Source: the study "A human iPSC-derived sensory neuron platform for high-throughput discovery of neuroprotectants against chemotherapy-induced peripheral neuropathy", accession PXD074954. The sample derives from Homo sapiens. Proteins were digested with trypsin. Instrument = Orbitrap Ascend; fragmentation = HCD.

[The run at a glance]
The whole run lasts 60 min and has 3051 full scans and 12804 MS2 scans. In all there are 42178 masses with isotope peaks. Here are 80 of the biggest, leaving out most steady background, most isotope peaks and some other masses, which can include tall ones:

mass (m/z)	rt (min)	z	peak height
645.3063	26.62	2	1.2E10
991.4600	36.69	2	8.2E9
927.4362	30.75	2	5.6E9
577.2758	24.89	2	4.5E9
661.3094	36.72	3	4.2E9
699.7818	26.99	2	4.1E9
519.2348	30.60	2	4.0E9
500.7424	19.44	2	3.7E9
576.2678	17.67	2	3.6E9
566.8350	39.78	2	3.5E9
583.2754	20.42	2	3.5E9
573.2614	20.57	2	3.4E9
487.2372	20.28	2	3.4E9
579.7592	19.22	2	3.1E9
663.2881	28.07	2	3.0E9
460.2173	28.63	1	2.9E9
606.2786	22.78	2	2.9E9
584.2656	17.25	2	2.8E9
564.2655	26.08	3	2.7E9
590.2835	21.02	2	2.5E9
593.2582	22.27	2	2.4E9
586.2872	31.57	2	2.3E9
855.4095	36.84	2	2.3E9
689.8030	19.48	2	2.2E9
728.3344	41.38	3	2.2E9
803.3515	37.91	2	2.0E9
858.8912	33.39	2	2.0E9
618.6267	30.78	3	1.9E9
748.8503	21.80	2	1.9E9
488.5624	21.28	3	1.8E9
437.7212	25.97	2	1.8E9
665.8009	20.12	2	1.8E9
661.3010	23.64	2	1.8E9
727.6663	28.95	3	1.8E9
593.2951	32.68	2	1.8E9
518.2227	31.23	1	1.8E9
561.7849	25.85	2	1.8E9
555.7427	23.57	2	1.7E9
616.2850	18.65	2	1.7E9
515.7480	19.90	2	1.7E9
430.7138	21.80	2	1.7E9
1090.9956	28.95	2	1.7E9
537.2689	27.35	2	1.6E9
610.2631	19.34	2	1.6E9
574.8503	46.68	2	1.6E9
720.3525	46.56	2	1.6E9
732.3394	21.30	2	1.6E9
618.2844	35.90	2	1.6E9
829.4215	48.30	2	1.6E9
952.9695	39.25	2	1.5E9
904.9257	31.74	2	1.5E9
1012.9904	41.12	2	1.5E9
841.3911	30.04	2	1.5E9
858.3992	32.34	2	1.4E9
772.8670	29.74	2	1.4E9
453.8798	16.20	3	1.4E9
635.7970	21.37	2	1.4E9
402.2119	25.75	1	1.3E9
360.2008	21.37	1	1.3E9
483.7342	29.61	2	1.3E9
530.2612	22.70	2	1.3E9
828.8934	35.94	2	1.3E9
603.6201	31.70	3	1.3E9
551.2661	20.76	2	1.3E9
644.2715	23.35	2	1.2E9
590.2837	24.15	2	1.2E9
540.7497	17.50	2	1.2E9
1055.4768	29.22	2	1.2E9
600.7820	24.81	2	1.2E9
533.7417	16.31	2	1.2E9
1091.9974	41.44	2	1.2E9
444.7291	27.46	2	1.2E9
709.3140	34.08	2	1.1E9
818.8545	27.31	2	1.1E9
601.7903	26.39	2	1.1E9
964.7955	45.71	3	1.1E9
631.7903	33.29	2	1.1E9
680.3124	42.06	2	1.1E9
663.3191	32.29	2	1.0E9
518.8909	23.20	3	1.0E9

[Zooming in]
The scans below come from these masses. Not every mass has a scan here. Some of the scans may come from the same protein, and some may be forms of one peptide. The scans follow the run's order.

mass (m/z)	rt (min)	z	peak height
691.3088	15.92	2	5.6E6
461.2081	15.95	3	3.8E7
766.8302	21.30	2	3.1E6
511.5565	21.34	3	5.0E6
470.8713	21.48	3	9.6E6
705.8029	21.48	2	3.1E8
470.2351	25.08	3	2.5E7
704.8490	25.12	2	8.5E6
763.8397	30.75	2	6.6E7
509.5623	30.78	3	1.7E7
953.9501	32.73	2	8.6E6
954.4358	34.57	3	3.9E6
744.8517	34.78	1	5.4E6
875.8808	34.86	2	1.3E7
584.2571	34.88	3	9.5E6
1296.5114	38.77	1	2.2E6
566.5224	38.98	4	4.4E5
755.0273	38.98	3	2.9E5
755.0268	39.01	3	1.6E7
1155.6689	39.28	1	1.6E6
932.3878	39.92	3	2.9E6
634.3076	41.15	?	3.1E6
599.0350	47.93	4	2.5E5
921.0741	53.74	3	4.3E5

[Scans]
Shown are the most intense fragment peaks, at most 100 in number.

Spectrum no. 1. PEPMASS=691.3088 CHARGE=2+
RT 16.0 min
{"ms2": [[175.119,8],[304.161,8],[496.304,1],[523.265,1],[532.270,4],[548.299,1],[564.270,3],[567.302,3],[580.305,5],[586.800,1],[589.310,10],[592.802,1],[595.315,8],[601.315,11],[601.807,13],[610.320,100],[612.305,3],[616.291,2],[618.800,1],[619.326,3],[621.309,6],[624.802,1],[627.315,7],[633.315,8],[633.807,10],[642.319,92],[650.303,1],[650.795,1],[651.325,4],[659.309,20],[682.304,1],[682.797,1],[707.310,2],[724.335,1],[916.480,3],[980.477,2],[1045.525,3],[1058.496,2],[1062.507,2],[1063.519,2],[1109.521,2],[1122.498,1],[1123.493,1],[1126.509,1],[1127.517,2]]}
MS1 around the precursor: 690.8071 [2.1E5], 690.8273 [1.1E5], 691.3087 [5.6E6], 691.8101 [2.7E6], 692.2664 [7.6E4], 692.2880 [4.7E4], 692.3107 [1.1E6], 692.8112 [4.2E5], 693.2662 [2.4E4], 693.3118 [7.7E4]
Potential peptides:
#1 (tmtpro)-S(ph)SSRM(ox)EER (low, 45%)
#2 (tmtpro)-SSS(ph)RM(ox)EER (very low, 25%)
#3 (tmtpro)-SS(ph)SRM(ox)EER (very low, 20%)
The peaks do not settle the modification site.
Protein: Transcriptional repressor p66-beta (GATAD2B, Q8WXI9)
Fragment matches under the best match: 175.119 is y1; 304.161 is y2; 548.299 is b3-H3PO4; 642.319 is parent-H3PO4++; 659.309 is parent-CH4SO++; 682.304 is parent-H2O++; 682.797 is parent-NH3++; 980.477 is b6-H3PO4; 1109.521 is b7-H3PO4

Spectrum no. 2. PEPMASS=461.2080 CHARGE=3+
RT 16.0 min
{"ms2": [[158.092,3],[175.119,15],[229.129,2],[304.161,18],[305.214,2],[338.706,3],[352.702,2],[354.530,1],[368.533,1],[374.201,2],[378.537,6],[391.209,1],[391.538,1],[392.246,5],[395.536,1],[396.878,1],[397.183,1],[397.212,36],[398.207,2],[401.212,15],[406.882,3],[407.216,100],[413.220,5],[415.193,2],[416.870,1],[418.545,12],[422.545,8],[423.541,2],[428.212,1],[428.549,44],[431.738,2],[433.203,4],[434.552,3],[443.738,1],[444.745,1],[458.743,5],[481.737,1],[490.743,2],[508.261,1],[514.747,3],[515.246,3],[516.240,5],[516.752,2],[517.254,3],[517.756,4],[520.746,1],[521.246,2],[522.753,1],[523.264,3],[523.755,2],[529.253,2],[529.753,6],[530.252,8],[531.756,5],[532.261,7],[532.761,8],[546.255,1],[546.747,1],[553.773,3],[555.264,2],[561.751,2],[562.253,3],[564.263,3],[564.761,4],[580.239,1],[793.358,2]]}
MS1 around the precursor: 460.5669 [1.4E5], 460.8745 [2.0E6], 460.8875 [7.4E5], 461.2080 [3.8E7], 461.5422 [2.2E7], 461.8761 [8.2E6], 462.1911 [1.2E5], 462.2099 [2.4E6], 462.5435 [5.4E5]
Potential peptides:
#1 (tmtpro)-SS(ph)SRM(ox)EER (low, 50%)
#2 (tmtpro)-SSS(ph)RM(ox)EER (low, 40%)
#3 (tmtpro)-S(ph)SSRM(ox)EER (very low, 5%)
The peaks do not settle the modification site.
Protein: Transcriptional repressor p66-beta (GATAD2B, Q8WXI9)
Fragment matches under the best match: 158.092 is y1-NH3; 175.119 is y1; 304.161 is y2; 305.214 is cleaved tag; 352.702 is b4-H3PO4++; 392.246 is b1; 415.193 is y3-H2O; 428.549 is parent-H3PO4+++; 433.203 is y3; 490.743 is b6-H3PO4++; 516.240 is y4-CH4SO; 555.264 is b7-H3PO4++; 580.239 is y4

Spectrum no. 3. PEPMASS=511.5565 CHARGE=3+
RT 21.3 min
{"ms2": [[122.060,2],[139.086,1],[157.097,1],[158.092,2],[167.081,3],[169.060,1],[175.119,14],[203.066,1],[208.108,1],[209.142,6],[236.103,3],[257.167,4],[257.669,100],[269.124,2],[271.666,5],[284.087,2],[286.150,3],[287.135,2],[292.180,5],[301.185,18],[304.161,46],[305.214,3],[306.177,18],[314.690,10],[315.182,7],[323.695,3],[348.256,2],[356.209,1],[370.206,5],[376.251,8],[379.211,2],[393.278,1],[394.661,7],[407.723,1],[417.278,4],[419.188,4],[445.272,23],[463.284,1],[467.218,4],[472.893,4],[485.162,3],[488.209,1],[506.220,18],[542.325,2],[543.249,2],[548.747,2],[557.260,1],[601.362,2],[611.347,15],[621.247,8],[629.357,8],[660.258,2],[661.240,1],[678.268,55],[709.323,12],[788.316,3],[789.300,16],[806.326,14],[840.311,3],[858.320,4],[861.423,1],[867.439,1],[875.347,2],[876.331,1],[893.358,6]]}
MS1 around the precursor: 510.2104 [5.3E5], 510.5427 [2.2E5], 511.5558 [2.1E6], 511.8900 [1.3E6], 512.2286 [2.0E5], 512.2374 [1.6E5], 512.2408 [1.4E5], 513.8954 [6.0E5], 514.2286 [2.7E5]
Potential peptides:
#1 (tmtpro)-AS(ph)PSQGDSDER (very high, 99%)
Protein: Zinc finger E-box-binding homeobox 1 (ZEB1, P37275)
Fragment matches: 158.092 is y1-NH3; 175.119 is y1; 203.066 is int. DS; 286.150 is y2-H2O; 287.135 is y2-NH3; 304.161 is y2; 305.214 is cleaved tag; 348.256 is a1; 376.251 is b1; 394.661 is y7-H2O++; 419.188 is y3; 445.272 is b2-H3PO4; 488.209 is y4-H2O; 506.220 is y4; 542.325 is b3-H3PO4; 543.249 is b2; 621.247 is y5; 629.357 is b4-H3PO4; 660.258 is y6-H2O; 661.240 is y6-NH3; 678.268 is y6; 709.323 is b4-H2O; 788.316 is y7-H2O; 789.300 is y7-NH3; 806.326 is y7; 875.347 is y8-H2O; 876.331 is y8-NH3; 893.358 is y8

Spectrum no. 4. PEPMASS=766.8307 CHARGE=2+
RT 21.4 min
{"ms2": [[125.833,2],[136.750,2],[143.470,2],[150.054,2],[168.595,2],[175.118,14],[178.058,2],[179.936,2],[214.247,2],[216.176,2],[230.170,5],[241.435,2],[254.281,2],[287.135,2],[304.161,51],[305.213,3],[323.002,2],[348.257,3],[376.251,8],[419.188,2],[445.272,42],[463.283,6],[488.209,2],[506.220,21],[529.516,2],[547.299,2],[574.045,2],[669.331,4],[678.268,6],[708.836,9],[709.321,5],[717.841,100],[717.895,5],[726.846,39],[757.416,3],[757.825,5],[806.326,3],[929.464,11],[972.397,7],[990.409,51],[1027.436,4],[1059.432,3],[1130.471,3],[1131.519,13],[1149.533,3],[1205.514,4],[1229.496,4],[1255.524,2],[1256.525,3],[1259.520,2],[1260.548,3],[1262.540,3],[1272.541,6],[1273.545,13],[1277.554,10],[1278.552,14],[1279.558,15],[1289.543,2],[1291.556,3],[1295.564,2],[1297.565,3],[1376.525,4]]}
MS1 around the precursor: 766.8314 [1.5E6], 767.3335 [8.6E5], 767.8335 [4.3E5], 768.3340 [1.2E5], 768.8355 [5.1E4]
The same neutral mass as scan 3, in a different charge state and at about the same time. Shared peaks include scan 3's b1, y1, y2, y3, y4, y6 and y7.
Potential peptides:
#1 (tmtpro)-AS(ph)PSQGDSDER (very high, 99%)
Protein: Zinc finger E-box-binding homeobox 1 (ZEB1, P37275)
Fragment matches: 175.118 is y1; 287.135 is y2-NH3; 304.161 is y2; 305.213 is cleaved tag; 348.257 is a1; 376.251 is b1; 419.188 is y3; 445.272 is b2-H3PO4; 488.209 is y4-H2O; 506.220 is y4; 678.268 is y6; 709.321 is b4-H2O; 717.841 is parent-H3PO4++; 757.416 is b5-H3PO4; 757.825 is parent-H2O++; 806.326 is y7; 929.464 is b7-H3PO4; 972.397 is y9-H2O; 990.409 is y9; 1027.436 is b7; 1059.432 is y10-H3PO4; 1131.519 is b9-H3PO4; 1229.496 is b9

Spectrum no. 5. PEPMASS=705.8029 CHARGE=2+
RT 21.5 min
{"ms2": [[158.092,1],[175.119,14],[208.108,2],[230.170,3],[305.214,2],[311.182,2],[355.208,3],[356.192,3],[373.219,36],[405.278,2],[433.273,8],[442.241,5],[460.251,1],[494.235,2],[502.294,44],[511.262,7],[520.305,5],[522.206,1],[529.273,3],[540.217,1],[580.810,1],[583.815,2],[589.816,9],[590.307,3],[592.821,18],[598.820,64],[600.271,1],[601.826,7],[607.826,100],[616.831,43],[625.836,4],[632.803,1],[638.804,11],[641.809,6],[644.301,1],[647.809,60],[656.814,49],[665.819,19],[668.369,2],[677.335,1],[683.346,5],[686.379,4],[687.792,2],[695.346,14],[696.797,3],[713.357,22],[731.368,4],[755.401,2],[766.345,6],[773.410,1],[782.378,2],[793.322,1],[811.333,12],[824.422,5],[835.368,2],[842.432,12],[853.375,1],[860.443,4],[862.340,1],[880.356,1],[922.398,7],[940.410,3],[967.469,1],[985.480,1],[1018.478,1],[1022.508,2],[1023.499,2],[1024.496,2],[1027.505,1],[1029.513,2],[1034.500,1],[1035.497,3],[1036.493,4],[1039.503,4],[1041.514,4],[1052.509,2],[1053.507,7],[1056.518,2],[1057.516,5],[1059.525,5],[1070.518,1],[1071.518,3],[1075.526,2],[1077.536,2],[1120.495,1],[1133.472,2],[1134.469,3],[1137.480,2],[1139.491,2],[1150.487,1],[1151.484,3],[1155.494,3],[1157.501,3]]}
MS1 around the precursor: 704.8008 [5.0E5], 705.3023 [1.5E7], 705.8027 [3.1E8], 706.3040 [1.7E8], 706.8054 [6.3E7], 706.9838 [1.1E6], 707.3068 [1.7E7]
Potential peptides:
#1 (tmtpro)-QS(ph)PSSS(ph)PTR (very high, 98%)
Protein: Choline-phosphate cytidylyltransferase A (PCYT1A, P49585)
Fragment matches: 158.092 is y1-NH3; 175.119 is y1; 305.214 is cleaved tag; 355.208 is y3-H2O; 356.192 is y3-NH3; 373.219 is y3; 405.278 is a1; 433.273 is b1; 442.241 is y4-H3PO4; 502.294 is b2-H3PO4; 522.206 is y4-H2O; 529.273 is y5-H3PO4; 540.217 is y4; 600.271 is b2; 656.814 is parent-H3PO4++; 686.379 is b4-H3PO4; 696.797 is parent-H2O++; 713.357 is y7-H3PO4; 766.345 is b4-H2O; 773.410 is b5-H3PO4; 793.322 is y7-H2O; 811.333 is y7; 853.375 is b5-H2O; 880.356 is y8-H3PO4; 940.410 is b6-H3PO4

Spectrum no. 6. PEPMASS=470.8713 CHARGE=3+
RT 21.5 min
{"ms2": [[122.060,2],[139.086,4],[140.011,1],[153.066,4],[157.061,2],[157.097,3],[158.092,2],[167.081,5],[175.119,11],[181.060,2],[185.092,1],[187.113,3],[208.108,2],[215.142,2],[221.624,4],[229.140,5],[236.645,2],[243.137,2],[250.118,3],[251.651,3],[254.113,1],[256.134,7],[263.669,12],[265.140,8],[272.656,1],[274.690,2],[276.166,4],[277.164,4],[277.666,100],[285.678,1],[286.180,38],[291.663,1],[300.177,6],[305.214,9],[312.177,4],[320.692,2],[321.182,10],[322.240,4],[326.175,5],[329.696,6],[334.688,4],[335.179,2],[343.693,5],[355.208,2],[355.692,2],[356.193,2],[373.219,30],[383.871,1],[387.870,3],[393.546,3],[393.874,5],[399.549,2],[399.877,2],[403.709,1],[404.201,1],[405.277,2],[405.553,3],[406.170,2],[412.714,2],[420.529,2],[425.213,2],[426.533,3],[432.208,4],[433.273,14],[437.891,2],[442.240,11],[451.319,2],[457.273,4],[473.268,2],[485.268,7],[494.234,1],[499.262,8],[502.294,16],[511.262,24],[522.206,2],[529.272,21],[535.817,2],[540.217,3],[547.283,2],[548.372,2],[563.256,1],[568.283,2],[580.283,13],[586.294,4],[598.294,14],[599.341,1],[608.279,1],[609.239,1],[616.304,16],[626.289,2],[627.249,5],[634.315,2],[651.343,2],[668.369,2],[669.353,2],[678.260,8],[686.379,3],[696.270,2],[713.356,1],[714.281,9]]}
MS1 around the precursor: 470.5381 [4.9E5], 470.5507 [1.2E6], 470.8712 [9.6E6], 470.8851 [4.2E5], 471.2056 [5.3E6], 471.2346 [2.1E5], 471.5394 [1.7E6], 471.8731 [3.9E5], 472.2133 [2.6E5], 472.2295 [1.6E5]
The same neutral mass as scan 5, in a different charge state and at about the same time. Recurring here: that scan's b1, y1, y3 and y4.
Potential peptides:
#1 (tmtpro)-QS(ph)PSSS(ph)PTR (very high, 99%)
Protein: Choline-phosphate cytidylyltransferase A (PCYT1A, P49585)
Fragment matches: 158.092 is y1-NH3; 175.119 is y1; 187.113 is y3++; 221.624 is y4-H3PO4++; 265.140 is y5-H3PO4++; 276.166 is y2; 305.214 is cleaved tag; 355.208 is y3-H2O; 356.193 is y3-NH3; 373.219 is y3; 405.277 is a1; 406.170 is y7++; 433.273 is b1; 442.240 is y4-H3PO4; 502.294 is b2-H3PO4; 522.206 is y4-H2O; 529.272 is y5-H3PO4; 540.217 is y4; 599.341 is b3-H3PO4; 609.239 is y5-H2O; 616.304 is y6-H3PO4; 627.249 is y5; 686.379 is b4-H3PO4; 696.270 is y6-H2O; 713.356 is y7-H3PO4; 714.281 is y6

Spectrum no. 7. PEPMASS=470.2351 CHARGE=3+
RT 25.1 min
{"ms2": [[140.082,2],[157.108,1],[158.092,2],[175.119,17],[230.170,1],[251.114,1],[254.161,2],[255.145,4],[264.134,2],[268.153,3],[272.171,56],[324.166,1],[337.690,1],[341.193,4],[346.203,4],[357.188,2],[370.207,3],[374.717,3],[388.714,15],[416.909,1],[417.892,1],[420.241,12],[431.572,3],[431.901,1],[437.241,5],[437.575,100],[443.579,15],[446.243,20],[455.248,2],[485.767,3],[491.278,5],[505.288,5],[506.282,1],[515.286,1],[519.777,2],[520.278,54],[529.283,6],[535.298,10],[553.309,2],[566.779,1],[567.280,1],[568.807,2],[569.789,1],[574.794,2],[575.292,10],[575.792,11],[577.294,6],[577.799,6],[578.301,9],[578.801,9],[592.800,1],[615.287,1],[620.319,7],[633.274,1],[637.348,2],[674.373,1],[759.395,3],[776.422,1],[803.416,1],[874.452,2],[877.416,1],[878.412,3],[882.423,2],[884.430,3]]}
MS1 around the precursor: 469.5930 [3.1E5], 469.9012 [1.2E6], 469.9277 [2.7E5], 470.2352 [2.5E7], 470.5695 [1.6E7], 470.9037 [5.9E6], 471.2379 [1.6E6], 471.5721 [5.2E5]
Potential peptides:
#1 (tmtpro)-DAERPPS(ph)PR (very high, 99%)
Protein: SAC3 domain-containing protein 1 (SAC3D1, A6NKF1)
Fragment matches: 157.108 is y1-H2O; 158.092 is y1-NH3; 175.119 is y1; 254.161 is y2-H2O; 255.145 is y2-NH3; 268.153 is y5-H3PO4++; 272.171 is y2; 341.193 is y3-H3PO4; 346.203 is y6-H3PO4++; 357.188 is int. AER; 388.714 is b4++; 420.241 is b1; 437.241 is b5++; 437.575 is parent-H3PO4+++; 446.243 is y8-H3PO4++; 485.767 is b6++; 491.278 is b2; 520.278 is b7-H3PO4++; 535.298 is y5-H3PO4; 568.807 is b8-H3PO4++; 620.319 is b3; 633.274 is y5; 759.395 is b4-NH3; 776.422 is b4

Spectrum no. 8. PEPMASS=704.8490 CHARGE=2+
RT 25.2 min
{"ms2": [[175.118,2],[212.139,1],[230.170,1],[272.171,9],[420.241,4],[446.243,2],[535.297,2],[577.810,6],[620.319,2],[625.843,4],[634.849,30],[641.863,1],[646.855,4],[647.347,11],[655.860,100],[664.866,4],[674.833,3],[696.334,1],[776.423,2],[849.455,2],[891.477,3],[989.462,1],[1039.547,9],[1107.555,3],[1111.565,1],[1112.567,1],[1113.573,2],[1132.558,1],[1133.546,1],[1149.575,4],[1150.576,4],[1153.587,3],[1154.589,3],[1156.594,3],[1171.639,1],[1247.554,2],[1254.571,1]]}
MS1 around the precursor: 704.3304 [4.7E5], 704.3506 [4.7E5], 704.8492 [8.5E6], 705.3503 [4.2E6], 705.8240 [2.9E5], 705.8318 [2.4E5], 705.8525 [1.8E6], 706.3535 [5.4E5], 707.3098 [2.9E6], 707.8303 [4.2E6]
The same neutral mass as scan 7, at another charge and at about the same time. Shared peaks include scan 7's b1, b3, b4, y1 and y2.
Potential peptides:
#1 (tmtpro)-DAERPPS(ph)PR (very high, 99%)
Protein: SAC3 domain-containing protein 1 (SAC3D1, A6NKF1)
Fragment matches: 175.118 is y1; 272.171 is y2; 420.241 is b1; 446.243 is y8-H3PO4++; 535.297 is y5-H3PO4; 620.319 is b3; 655.860 is parent-H3PO4++; 696.334 is parent-NH3++; 776.423 is b4; 891.477 is y8-H3PO4; 989.462 is y8; 1039.547 is b7-H3PO4

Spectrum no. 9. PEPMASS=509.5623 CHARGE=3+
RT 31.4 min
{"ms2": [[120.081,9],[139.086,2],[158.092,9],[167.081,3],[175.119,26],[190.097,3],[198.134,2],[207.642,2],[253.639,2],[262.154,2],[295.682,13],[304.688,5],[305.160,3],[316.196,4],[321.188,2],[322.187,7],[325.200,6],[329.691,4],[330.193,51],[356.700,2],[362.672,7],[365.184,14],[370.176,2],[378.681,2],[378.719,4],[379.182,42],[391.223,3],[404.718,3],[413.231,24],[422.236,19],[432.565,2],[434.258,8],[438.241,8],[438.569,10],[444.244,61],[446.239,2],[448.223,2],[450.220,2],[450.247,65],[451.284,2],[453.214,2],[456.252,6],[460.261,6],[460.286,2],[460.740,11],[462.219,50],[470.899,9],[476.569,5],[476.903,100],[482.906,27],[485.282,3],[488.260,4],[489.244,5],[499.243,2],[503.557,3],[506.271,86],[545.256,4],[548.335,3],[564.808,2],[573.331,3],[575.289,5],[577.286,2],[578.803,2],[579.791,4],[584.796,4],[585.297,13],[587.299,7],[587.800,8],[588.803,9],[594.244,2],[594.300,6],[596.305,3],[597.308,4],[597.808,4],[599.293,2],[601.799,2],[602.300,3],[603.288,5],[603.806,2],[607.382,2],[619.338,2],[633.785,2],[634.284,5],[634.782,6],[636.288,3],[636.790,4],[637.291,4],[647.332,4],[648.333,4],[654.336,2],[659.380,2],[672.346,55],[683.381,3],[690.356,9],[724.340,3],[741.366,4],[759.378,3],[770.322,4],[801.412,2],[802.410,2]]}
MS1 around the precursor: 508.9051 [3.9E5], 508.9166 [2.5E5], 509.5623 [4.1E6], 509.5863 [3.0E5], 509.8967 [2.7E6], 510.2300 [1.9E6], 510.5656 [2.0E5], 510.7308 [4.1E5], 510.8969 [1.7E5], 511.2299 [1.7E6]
Potential peptides:
#1 (tmtpro)-ERS(ph)PS(ph)PSFR (very high, 99%)
Protein: Choline-phosphate cytidylyltransferase A (PCYT1A, P49585)
Fragment matches: 120.081 is Imm-F; 158.092 is y1-NH3; 175.119 is y1; 253.639 is y4++; 295.682 is b2++; 305.160 is y2-NH3; 322.187 is y2; 330.193 is b3-H3PO4++; 370.176 is b3-H2O++; 378.719 is b4-H3PO4++; 379.182 is b3++; 434.258 is b1; 462.219 is b5-H3PO4++; 476.903 is parent-H3PO4+++; 488.260 is y4-H2O; 489.244 is y4-NH3; 503.557 is parent-H2O+++; 506.271 is y4; 573.331 is b2-NH3; 575.289 is y5-H3PO4; 594.244 is b7-H2O++; 659.380 is b3-H3PO4; 672.346 is y6-H3PO4; 770.322 is y6

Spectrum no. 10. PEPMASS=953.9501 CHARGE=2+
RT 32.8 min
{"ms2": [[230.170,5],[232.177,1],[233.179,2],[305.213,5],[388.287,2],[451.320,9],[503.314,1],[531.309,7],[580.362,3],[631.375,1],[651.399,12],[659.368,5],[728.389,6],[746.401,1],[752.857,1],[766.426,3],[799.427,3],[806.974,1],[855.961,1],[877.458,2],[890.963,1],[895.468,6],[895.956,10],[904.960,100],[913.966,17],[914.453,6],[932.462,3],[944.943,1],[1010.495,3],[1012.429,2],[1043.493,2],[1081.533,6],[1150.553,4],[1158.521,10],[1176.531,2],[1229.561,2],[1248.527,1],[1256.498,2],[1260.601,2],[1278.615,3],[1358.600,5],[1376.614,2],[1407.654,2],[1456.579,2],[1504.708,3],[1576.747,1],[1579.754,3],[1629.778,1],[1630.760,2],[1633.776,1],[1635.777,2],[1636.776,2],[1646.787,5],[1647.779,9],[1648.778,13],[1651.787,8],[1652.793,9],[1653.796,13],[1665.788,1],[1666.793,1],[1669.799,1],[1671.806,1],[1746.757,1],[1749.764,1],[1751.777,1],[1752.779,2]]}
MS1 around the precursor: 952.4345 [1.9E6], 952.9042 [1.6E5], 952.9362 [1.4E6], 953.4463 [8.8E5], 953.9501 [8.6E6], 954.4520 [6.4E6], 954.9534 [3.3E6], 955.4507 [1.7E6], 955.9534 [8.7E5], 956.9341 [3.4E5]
Potential peptides:
#1 (tmtpro)-PEQS(ph)ADEDAEK(tmtpro) (very high, 99%)
Protein: Eukaryotic translation initiation factor 3 subunit C-like protein (EIF3CL, B5ME19) (or a close relative)
Fragment matches: 305.213 is cleaved tag; 451.320 is y1; 503.314 is a2; 531.309 is b2; 580.362 is y2; 631.375 is a3; 651.399 is y3; 659.368 is b3; 728.389 is b4-H3PO4; 766.426 is y4; 799.427 is b5-H3PO4; 877.458 is y5-H2O; 895.468 is y5; 904.960 is parent-H3PO4++; 914.453 is b6-H3PO4; 944.943 is parent-H2O++; 1010.495 is y6; 1012.429 is b6; 1043.493 is b7-H3PO4; 1081.533 is y7; 1150.553 is y8-H3PO4; 1158.521 is b8-H3PO4; 1229.561 is b9-H3PO4; 1248.527 is y8; 1256.498 is b8; 1278.615 is y9-H3PO4; 1358.600 is b10-H3PO4; 1407.654 is y10-H3PO4; 1456.579 is b10

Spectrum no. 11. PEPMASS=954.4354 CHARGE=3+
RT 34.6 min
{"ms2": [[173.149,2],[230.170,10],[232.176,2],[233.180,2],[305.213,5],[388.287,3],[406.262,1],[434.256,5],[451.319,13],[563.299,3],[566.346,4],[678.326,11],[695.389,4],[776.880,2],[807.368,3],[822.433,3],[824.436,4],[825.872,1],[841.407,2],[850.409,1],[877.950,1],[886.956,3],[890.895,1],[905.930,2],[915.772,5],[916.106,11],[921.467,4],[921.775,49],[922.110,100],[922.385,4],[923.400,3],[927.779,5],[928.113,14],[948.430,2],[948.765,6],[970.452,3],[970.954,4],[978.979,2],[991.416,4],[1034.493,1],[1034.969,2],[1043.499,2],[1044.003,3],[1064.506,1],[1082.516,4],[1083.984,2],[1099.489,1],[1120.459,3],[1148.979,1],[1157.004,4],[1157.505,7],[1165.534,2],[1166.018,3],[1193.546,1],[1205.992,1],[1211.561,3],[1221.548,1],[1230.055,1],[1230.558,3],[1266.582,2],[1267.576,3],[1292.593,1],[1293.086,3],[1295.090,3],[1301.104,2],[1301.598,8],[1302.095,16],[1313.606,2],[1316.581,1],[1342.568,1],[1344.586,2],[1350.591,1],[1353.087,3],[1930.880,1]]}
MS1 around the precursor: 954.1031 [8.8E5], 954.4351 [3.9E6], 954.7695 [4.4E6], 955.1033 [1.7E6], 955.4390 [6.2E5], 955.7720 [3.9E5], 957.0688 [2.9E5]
Potential peptides:
#1 (tmtpro)-EEDEDS(ph)EK(tmtpro)EEEEEDK(tmtpro) (very high, 99%)
Protein: Zinc finger E-box-binding homeobox 1 (ZEB1, P37275)
Fragment matches: 305.213 is cleaved tag; 406.262 is a1; 434.256 is b1; 451.319 is y1; 563.299 is b2; 566.346 is y2; 678.326 is b3; 695.389 is y3; 776.880 is b8-H3PO4++; 807.368 is b4; 822.433 is y8++; 824.436 is y4; 825.872 is b8++; 841.407 is b9-H3PO4++; 877.950 is y9-H2O++; 886.956 is y9++; 905.930 is b10-H3PO4++; 921.467 is y10-H3PO4++; 921.775 is parent-H3PO4+++; 922.110 is parent-H3PO4+++ 13C; 948.430 is parent-H2O+++; 948.765 is parent-NH3+++; 970.452 is y10++; 970.954 is y10++ 13C; 978.979 is y11-H3PO4++; 991.416 is b6-H3PO4; 1034.969 is b12-H3PO4++; 1043.499 is y12-H3PO4++; 1044.003 is y12-H3PO4++ 13C; 1064.506 is y6-H2O; 1082.516 is y6; 1083.984 is y12-NH3++; 1099.489 is b13-H3PO4++; 1120.459 is b7-H3PO4; 1157.004 is b14-H3PO4++; 1157.505 is b14-H3PO4++ 13C; 1165.534 is y14-H3PO4++; 1193.546 is y7-H2O; 1205.992 is b14++; 1211.561 is y7

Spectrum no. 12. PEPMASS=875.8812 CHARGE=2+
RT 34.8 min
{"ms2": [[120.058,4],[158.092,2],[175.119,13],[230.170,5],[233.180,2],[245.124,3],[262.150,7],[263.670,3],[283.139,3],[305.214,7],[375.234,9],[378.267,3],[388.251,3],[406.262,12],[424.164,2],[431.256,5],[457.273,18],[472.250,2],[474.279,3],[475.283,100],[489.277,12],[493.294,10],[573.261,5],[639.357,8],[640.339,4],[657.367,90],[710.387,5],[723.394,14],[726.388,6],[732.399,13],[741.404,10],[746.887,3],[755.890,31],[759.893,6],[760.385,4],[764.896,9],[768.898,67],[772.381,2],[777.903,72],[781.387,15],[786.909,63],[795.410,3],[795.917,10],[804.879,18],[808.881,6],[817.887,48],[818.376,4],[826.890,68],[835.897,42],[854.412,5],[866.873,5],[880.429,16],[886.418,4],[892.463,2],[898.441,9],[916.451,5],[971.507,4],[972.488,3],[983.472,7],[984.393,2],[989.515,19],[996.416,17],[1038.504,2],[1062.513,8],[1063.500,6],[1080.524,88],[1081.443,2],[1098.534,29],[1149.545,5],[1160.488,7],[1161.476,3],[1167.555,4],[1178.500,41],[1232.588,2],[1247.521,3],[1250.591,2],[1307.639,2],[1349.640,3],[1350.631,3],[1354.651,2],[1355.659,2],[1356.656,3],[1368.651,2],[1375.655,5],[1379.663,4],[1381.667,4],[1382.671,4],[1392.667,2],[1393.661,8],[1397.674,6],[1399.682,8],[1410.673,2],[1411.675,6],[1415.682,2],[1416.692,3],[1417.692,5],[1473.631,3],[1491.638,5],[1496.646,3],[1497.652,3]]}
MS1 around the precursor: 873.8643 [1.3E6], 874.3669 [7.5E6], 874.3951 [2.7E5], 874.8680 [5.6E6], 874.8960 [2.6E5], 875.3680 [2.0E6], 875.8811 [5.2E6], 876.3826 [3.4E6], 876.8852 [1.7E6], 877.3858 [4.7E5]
Potential peptides:
#1 (tmtpro)-TS(ph)PPC(cam)S(ph)PANLSR (very high, 99%)
Protein: Choline-phosphate cytidylyltransferase A (PCYT1A, P49585)
Fragment matches: 158.092 is y1-NH3; 175.119 is y1; 245.124 is y2-NH3; 262.150 is y2; 283.139 is int. PAN; 305.214 is cleaved tag; 375.234 is y3; 378.267 is a1; 406.262 is b1; 472.250 is y4-NH3; 475.283 is b2-H3PO4; 489.277 is y4; 573.261 is b2; 639.357 is y6-H2O; 640.339 is y6-NH3; 657.367 is y6; 726.388 is y7-H3PO4; 826.890 is parent-H3PO4++; 866.873 is parent-H2O++; 886.418 is y8-H3PO4; 983.472 is y9-H3PO4; 984.393 is y8; 996.416 is b6-H3PO4; 1080.524 is y10-H3PO4; 1081.443 is y9; 1160.488 is y10-H2O; 1161.476 is y10-NH3; 1178.500 is y10; 1247.521 is y11-H3PO4

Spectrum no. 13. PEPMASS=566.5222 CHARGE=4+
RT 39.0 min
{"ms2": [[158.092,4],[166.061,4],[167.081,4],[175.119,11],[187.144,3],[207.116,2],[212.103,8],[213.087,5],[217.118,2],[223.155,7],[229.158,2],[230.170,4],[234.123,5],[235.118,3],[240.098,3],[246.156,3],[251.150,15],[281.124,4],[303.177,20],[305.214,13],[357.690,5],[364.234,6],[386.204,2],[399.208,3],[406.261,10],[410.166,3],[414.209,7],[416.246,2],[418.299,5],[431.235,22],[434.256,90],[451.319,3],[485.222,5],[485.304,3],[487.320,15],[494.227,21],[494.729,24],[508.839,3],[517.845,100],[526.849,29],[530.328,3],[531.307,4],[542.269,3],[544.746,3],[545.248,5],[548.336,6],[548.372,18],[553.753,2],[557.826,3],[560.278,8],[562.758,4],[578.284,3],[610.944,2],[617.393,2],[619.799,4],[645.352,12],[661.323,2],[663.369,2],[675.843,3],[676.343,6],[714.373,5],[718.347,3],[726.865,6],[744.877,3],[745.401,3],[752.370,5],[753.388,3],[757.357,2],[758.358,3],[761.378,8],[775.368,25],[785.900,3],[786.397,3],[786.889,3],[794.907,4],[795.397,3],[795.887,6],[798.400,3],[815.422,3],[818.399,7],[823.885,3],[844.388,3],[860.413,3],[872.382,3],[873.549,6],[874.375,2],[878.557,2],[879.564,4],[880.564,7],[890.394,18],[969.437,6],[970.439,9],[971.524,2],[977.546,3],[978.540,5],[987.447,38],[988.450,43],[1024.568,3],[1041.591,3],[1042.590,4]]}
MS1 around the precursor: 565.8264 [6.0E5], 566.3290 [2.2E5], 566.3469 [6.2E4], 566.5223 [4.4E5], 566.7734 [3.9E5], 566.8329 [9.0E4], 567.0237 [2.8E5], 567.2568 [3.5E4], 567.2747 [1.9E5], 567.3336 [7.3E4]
Potential peptides:
#1 (tmtpro)-EPNS(ph)TILHPN(deam)GGTEQGAR (high, 90%)
Protein: Plasma membrane ascorbate-dependent reductase CYBRD1 (CYBRD1, Q53TN4)
Fragment matches: 158.092 is y1-NH3; 175.119 is y1; 212.103 is int. PN; 213.087 is int. PN(deam); 223.155 is int. LH-CO; 235.118 is int. HP; 246.156 is y2; 251.150 is int. LH; 303.177 is y3; 305.214 is cleaved tag; 364.234 is int. ILH; 406.261 is a1; 414.209 is y4-NH3; 431.235 is y4; 434.256 is b1; 485.222 is y10-H2O++; 494.227 is y10++; 494.729 is y10++ 13C; 531.307 is b2; 542.269 is y5-H2O; 553.753 is y11-H2O++; 560.278 is y5; 562.758 is y11++; 645.352 is b3; 661.323 is y6; 675.843 is y13++; 714.373 is b4-H3PO4; 718.347 is y7; 757.357 is y8-H2O; 775.368 is y8; 815.422 is b5-H3PO4; 872.382 is y9-H2O; 890.394 is y9; 969.437 is y10-H2O; 987.447 is y10; 988.450 is y10 13C; 1041.591 is b7-H3PO4; 1042.590 is b7-H3PO4 13C

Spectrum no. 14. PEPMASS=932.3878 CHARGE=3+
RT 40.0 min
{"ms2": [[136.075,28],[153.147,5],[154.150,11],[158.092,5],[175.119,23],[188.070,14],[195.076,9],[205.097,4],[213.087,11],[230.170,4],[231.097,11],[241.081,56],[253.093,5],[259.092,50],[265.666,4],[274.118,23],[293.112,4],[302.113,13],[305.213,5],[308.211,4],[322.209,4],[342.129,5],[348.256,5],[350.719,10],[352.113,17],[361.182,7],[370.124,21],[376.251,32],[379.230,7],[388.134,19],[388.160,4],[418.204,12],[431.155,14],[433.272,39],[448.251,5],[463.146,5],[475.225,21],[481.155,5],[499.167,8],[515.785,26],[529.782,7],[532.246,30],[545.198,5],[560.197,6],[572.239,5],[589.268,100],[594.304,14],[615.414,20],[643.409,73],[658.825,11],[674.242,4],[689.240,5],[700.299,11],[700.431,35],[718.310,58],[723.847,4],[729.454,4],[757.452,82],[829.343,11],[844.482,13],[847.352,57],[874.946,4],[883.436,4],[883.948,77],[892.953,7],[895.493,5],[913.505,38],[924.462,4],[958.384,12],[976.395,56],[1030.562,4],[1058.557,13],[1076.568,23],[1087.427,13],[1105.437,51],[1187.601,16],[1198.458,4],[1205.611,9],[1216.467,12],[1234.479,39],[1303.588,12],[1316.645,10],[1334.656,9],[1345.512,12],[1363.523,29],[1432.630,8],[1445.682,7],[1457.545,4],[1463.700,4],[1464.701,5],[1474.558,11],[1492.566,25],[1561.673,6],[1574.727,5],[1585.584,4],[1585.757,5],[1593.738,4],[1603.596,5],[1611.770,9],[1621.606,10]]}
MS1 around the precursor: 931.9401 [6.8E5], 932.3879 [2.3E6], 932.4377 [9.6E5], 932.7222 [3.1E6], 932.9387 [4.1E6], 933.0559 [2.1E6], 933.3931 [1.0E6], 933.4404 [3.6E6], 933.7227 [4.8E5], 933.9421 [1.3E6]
Potential peptides:
#1 (tmtpro)-AGPLGGSS(ph)YEEEEEEEEGGGGGER (high, 90%)
#2 (tmtpro)-AGPLGGS(ph)SYEEEEEEEEGGGGGER (very low, 5%)
The peaks do not settle the modification site.
Protein: Nectin-1 (NECTIN1, Q15223)
Fragment matches under the best match: 136.075 is Imm-Y; 158.092 is y1-NH3; 175.119 is y1; 231.097 is int. EE-CO; 241.081 is int. EE-H2O; 259.092 is int. EE; 293.112 is int. YE; 305.213 is cleaved tag; 348.256 is a1; 361.182 is y3; 370.124 is int. EEE-H2O; 376.251 is b1; 388.134 is int. EEE; 418.204 is y4; 433.272 is b2; 475.225 is y5; 532.246 is y6; 572.239 is y7-NH3; 589.268 is y7; 615.414 is a4; 643.409 is b4; 700.299 is y8-H2O; 700.431 is b5; 718.310 is y8; 729.454 is a6; 757.452 is b6; 829.343 is y9-H2O; 844.482 is b7; 847.352 is y9; 913.505 is b8-H3PO4; 958.384 is y10-H2O; 976.395 is y10; 1076.568 is b9-H3PO4; 1087.427 is y11-H2O; 1105.437 is y11; 1205.611 is b10-H3PO4; 1216.467 is y12-H2O; 1234.479 is y12; 1303.588 is b10; 1334.656 is b11-H3PO4; 1345.512 is y13-H2O; 1363.523 is y13; 1432.630 is b11; 1463.700 is b12-H3PO4; 1464.701 is b12-H3PO4 13C; 1474.558 is y14-H2O; 1492.566 is y14; 1561.673 is b12; 1603.596 is y15-H2O; 1621.606 is y15

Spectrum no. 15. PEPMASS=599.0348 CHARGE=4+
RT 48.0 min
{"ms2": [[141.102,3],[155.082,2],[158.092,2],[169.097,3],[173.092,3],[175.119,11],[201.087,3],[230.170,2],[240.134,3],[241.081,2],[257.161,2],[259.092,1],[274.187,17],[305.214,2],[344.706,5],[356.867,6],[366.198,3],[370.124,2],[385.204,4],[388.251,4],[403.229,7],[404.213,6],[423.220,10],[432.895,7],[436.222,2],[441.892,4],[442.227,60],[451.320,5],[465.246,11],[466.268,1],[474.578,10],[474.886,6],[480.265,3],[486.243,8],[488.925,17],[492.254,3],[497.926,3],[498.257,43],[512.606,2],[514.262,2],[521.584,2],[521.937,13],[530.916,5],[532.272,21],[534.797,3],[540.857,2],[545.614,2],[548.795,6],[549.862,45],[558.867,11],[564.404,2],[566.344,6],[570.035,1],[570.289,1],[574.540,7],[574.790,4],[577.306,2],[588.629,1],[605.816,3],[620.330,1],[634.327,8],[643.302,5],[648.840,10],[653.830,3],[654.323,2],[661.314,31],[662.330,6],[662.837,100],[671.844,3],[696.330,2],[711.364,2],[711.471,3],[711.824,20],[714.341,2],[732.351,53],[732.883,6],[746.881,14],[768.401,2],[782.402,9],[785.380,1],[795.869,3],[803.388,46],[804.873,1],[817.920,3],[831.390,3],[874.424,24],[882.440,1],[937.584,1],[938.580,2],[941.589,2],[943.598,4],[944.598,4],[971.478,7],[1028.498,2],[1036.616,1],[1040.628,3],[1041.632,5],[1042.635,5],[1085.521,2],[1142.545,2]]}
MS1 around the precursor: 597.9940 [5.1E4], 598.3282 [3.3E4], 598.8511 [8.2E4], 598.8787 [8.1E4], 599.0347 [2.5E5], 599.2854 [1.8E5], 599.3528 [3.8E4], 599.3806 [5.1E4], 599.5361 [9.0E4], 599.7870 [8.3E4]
Potential peptides:
#1 (tmtpro)-T(ph)GSRPSSHGGGGPAAAEEEVR (moderate, 70%)
#2 (tmtpro)-TGS(ph)RPSSHGGGGPAAAEEEVR (very low, 25%)
The peaks do not settle the modification site.
Protein: Diacylglycerol O-acyltransferase 1 (DGAT1, O75907)
Fragment matches under the best match: 141.102 is int. PA-CO; 155.082 is int. GP; 158.092 is y1-NH3; 169.097 is int. PA; 173.092 is int. AE-CO; 175.119 is y1; 201.087 is int. AE; 240.134 is int. PAA; 241.081 is int. EE-H2O; 257.161 is y2-NH3; 259.092 is int. EE; 274.187 is y2; 305.214 is cleaved tag; 344.706 is b4-H3PO4++; 403.229 is y3; 474.886 is b12+++; 480.265 is b7-H3PO4++; 486.243 is y9++; 514.262 is y4-H2O; 530.916 is b14+++; 532.272 is y4; 548.795 is b8-H3PO4++; 574.540 is parent-H3PO4++++; 574.790 is parent-H3PO4++++ 13C; 577.306 is b9-H3PO4++; 605.816 is b10-H3PO4++; 634.327 is b11-H3PO4++; 643.302 is y5-H2O; 661.314 is y5; 662.837 is b12-H3PO4++; 711.364 is b13-H3PO4++; 711.824 is b12++; 714.341 is y6-H2O; 732.351 is y6; 746.881 is b14-H3PO4++; 782.402 is b15-H3PO4++; 785.380 is y7-H2O; 795.869 is b14++; 803.388 is y7; 817.920 is b16-H3PO4++; 831.390 is b15++; 874.424 is y8; 971.478 is y9; 1028.498 is y10; 1085.521 is y11; 1142.545 is y12

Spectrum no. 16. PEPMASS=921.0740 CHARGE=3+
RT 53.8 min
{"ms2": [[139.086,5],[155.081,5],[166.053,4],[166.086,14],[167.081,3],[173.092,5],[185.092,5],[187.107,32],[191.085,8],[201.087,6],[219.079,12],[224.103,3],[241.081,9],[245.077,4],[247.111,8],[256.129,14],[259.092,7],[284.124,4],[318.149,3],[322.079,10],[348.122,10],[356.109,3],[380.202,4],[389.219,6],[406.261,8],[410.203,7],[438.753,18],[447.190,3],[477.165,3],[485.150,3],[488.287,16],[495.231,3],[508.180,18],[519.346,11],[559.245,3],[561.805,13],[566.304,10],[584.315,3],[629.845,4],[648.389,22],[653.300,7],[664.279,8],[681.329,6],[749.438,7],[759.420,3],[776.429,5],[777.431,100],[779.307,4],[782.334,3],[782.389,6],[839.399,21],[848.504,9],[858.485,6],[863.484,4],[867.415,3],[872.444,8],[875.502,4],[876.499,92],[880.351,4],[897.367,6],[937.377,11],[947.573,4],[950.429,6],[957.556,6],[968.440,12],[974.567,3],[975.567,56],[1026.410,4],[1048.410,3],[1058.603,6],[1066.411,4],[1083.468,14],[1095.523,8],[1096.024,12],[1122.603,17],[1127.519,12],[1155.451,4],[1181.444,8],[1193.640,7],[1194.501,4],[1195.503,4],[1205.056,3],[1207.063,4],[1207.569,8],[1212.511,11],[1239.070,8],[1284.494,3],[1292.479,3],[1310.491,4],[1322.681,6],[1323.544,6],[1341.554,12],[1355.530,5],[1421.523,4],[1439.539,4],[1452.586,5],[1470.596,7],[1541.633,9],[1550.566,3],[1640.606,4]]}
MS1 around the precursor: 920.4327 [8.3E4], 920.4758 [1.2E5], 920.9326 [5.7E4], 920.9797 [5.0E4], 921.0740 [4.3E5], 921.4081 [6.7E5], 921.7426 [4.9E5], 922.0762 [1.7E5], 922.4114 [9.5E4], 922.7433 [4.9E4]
Potential peptides:
#1 (tmtpro)-TLEEVVM(ox)AEEEDEGTDRPGS(ph)PA (very high, 99%)
Protein: SAC3 domain-containing protein 1 (SAC3D1, A6NKF1)
Fragment matches: 155.081 is int. PG; 173.092 is int. AE-CO; 187.107 is y2; 191.085 is int. M(ox)A-CO; 201.087 is int. AE; 219.079 is int. M(ox)A; 241.081 is int. EE-H2O; 245.077 is int. ED; 247.111 is int. VM(ox); 256.129 is y3-H3PO4; 259.092 is int. EE; 318.149 is int. VM(ox)A; 322.079 is int. PGS(ph); 348.122 is int. M(ox)AE; 406.261 is b1; 410.203 is y5-H3PO4; 447.190 is int. VM(ox)AE; 477.165 is int. M(ox)AEE; 508.180 is y5; 519.346 is b2; 566.304 is y6-H3PO4; 648.389 is b3; 664.279 is y6; 681.329 is y7-H3PO4; 749.438 is a4; 759.420 is b4-H2O; 777.431 is b4; 779.307 is y7; 839.399 is y9-H3PO4; 848.504 is a5; 858.485 is b5-H2O; 876.499 is b5; 880.351 is y8; 937.377 is y9; 947.573 is a6; 957.556 is b6-H2O; 968.440 is y10-H3PO4; 975.567 is b6; 1048.410 is y10-H2O; 1058.603 is b7-CH4SO; 1066.411 is y10; 1083.468 is y11-H3PO4; 1122.603 is b7; 1127.519 is b17++; 1181.444 is y11; 1193.640 is b8; 1212.511 is y12-H3PO4; 1239.070 is b20-H3PO4++; 1292.479 is y12-H2O; 1310.491 is y12; 1322.681 is b9; 1341.554 is y13-H3PO4; 1421.523 is y13-H2O; 1439.539 is y13; 1470.596 is y14-H3PO4; 1541.633 is y15-H3PO4; 1550.566 is y14-H2O

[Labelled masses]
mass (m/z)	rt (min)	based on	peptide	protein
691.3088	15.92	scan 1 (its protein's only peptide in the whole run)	(tmtpro)-S(ph)SSRM(ox)EER (site uncertain)	GATAD2B (rests on one peptide)
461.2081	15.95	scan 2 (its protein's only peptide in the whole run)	(tmtpro)-SS(ph)SRM(ox)EER (site uncertain)	GATAD2B (rests on one peptide)
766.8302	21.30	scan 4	(tmtpro)-AS(ph)PSQGDSDER	ZEB1
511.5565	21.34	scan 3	(tmtpro)-AS(ph)PSQGDSDER	ZEB1
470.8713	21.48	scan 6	(tmtpro)-QS(ph)PSSS(ph)PTR	PCYT1A
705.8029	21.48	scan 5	(tmtpro)-QS(ph)PSSS(ph)PTR	PCYT1A
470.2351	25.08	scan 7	(tmtpro)-DAERPPS(ph)PR	SAC3D1
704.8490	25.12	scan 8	(tmtpro)-DAERPPS(ph)PR	SAC3D1
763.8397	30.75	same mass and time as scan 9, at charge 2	(tmtpro)-ERS(ph)PS(ph)PSFR	PCYT1A
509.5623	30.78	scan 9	(tmtpro)-ERS(ph)PS(ph)PSFR	PCYT1A
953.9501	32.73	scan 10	(tmtpro)-PEQS(ph)ADEDAEK(tmtpro)	EIF3CL (or a close relative)
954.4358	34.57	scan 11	(tmtpro)-EEDEDS(ph)EK(tmtpro)EEEEEDK(tmtpro)	ZEB1
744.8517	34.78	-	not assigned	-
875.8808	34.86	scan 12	(tmtpro)-TS(ph)PPC(cam)S(ph)PANLSR	PCYT1A
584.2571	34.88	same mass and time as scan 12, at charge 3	(tmtpro)-TS(ph)PPC(cam)S(ph)PANLSR	PCYT1A
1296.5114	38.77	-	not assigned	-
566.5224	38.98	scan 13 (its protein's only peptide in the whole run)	(tmtpro)-EPNS(ph)TILHPN(deam)GGTEQGAR	CYBRD1 (rests on one peptide)
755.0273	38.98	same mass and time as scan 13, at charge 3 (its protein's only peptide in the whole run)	(tmtpro)-EPNS(ph)TILHPN(deam)GGTEQGAR	CYBRD1 (rests on one peptide)
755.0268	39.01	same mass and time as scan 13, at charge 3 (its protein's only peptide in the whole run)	(tmtpro)-EPNS(ph)TILHPN(deam)GGTEQGAR	CYBRD1 (rests on one peptide)
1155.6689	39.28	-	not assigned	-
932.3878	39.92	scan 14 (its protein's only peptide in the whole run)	(tmtpro)-AGPLGGSS(ph)YEEEEEEEEGGGGGER (site uncertain)	NECTIN1 (rests on one peptide)
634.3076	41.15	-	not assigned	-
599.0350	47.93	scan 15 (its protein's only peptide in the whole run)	(tmtpro)-T(ph)GSRPSSHGGGGPAAAEEEVR (site uncertain)	DGAT1 (rests on one peptide)
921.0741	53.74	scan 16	(tmtpro)-TLEEVVM(ox)AEEEDEGTDRPGS(ph)PA	SAC3D1

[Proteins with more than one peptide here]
- Scans 3, 4 and 11: 2 peptides of Zinc finger E-box-binding homeobox 1 (ZEB1, P37275). These scans cover residues 1015-1025 and 1031-1045 of its 1124 residues.
- Scans 5, 6, 9 and 12: 3 peptides of Choline-phosphate cytidylyltransferase A (PCYT1A, P49585). These scans cover residues 318-335 and 342-353 of its 367 residues.
- Scans 7, 8 and 16: 2 peptides of SAC3 domain-containing protein 1 (SAC3D1, A6NKF1). These scans cover residues 35-43 and 383-404 of its 404 residues.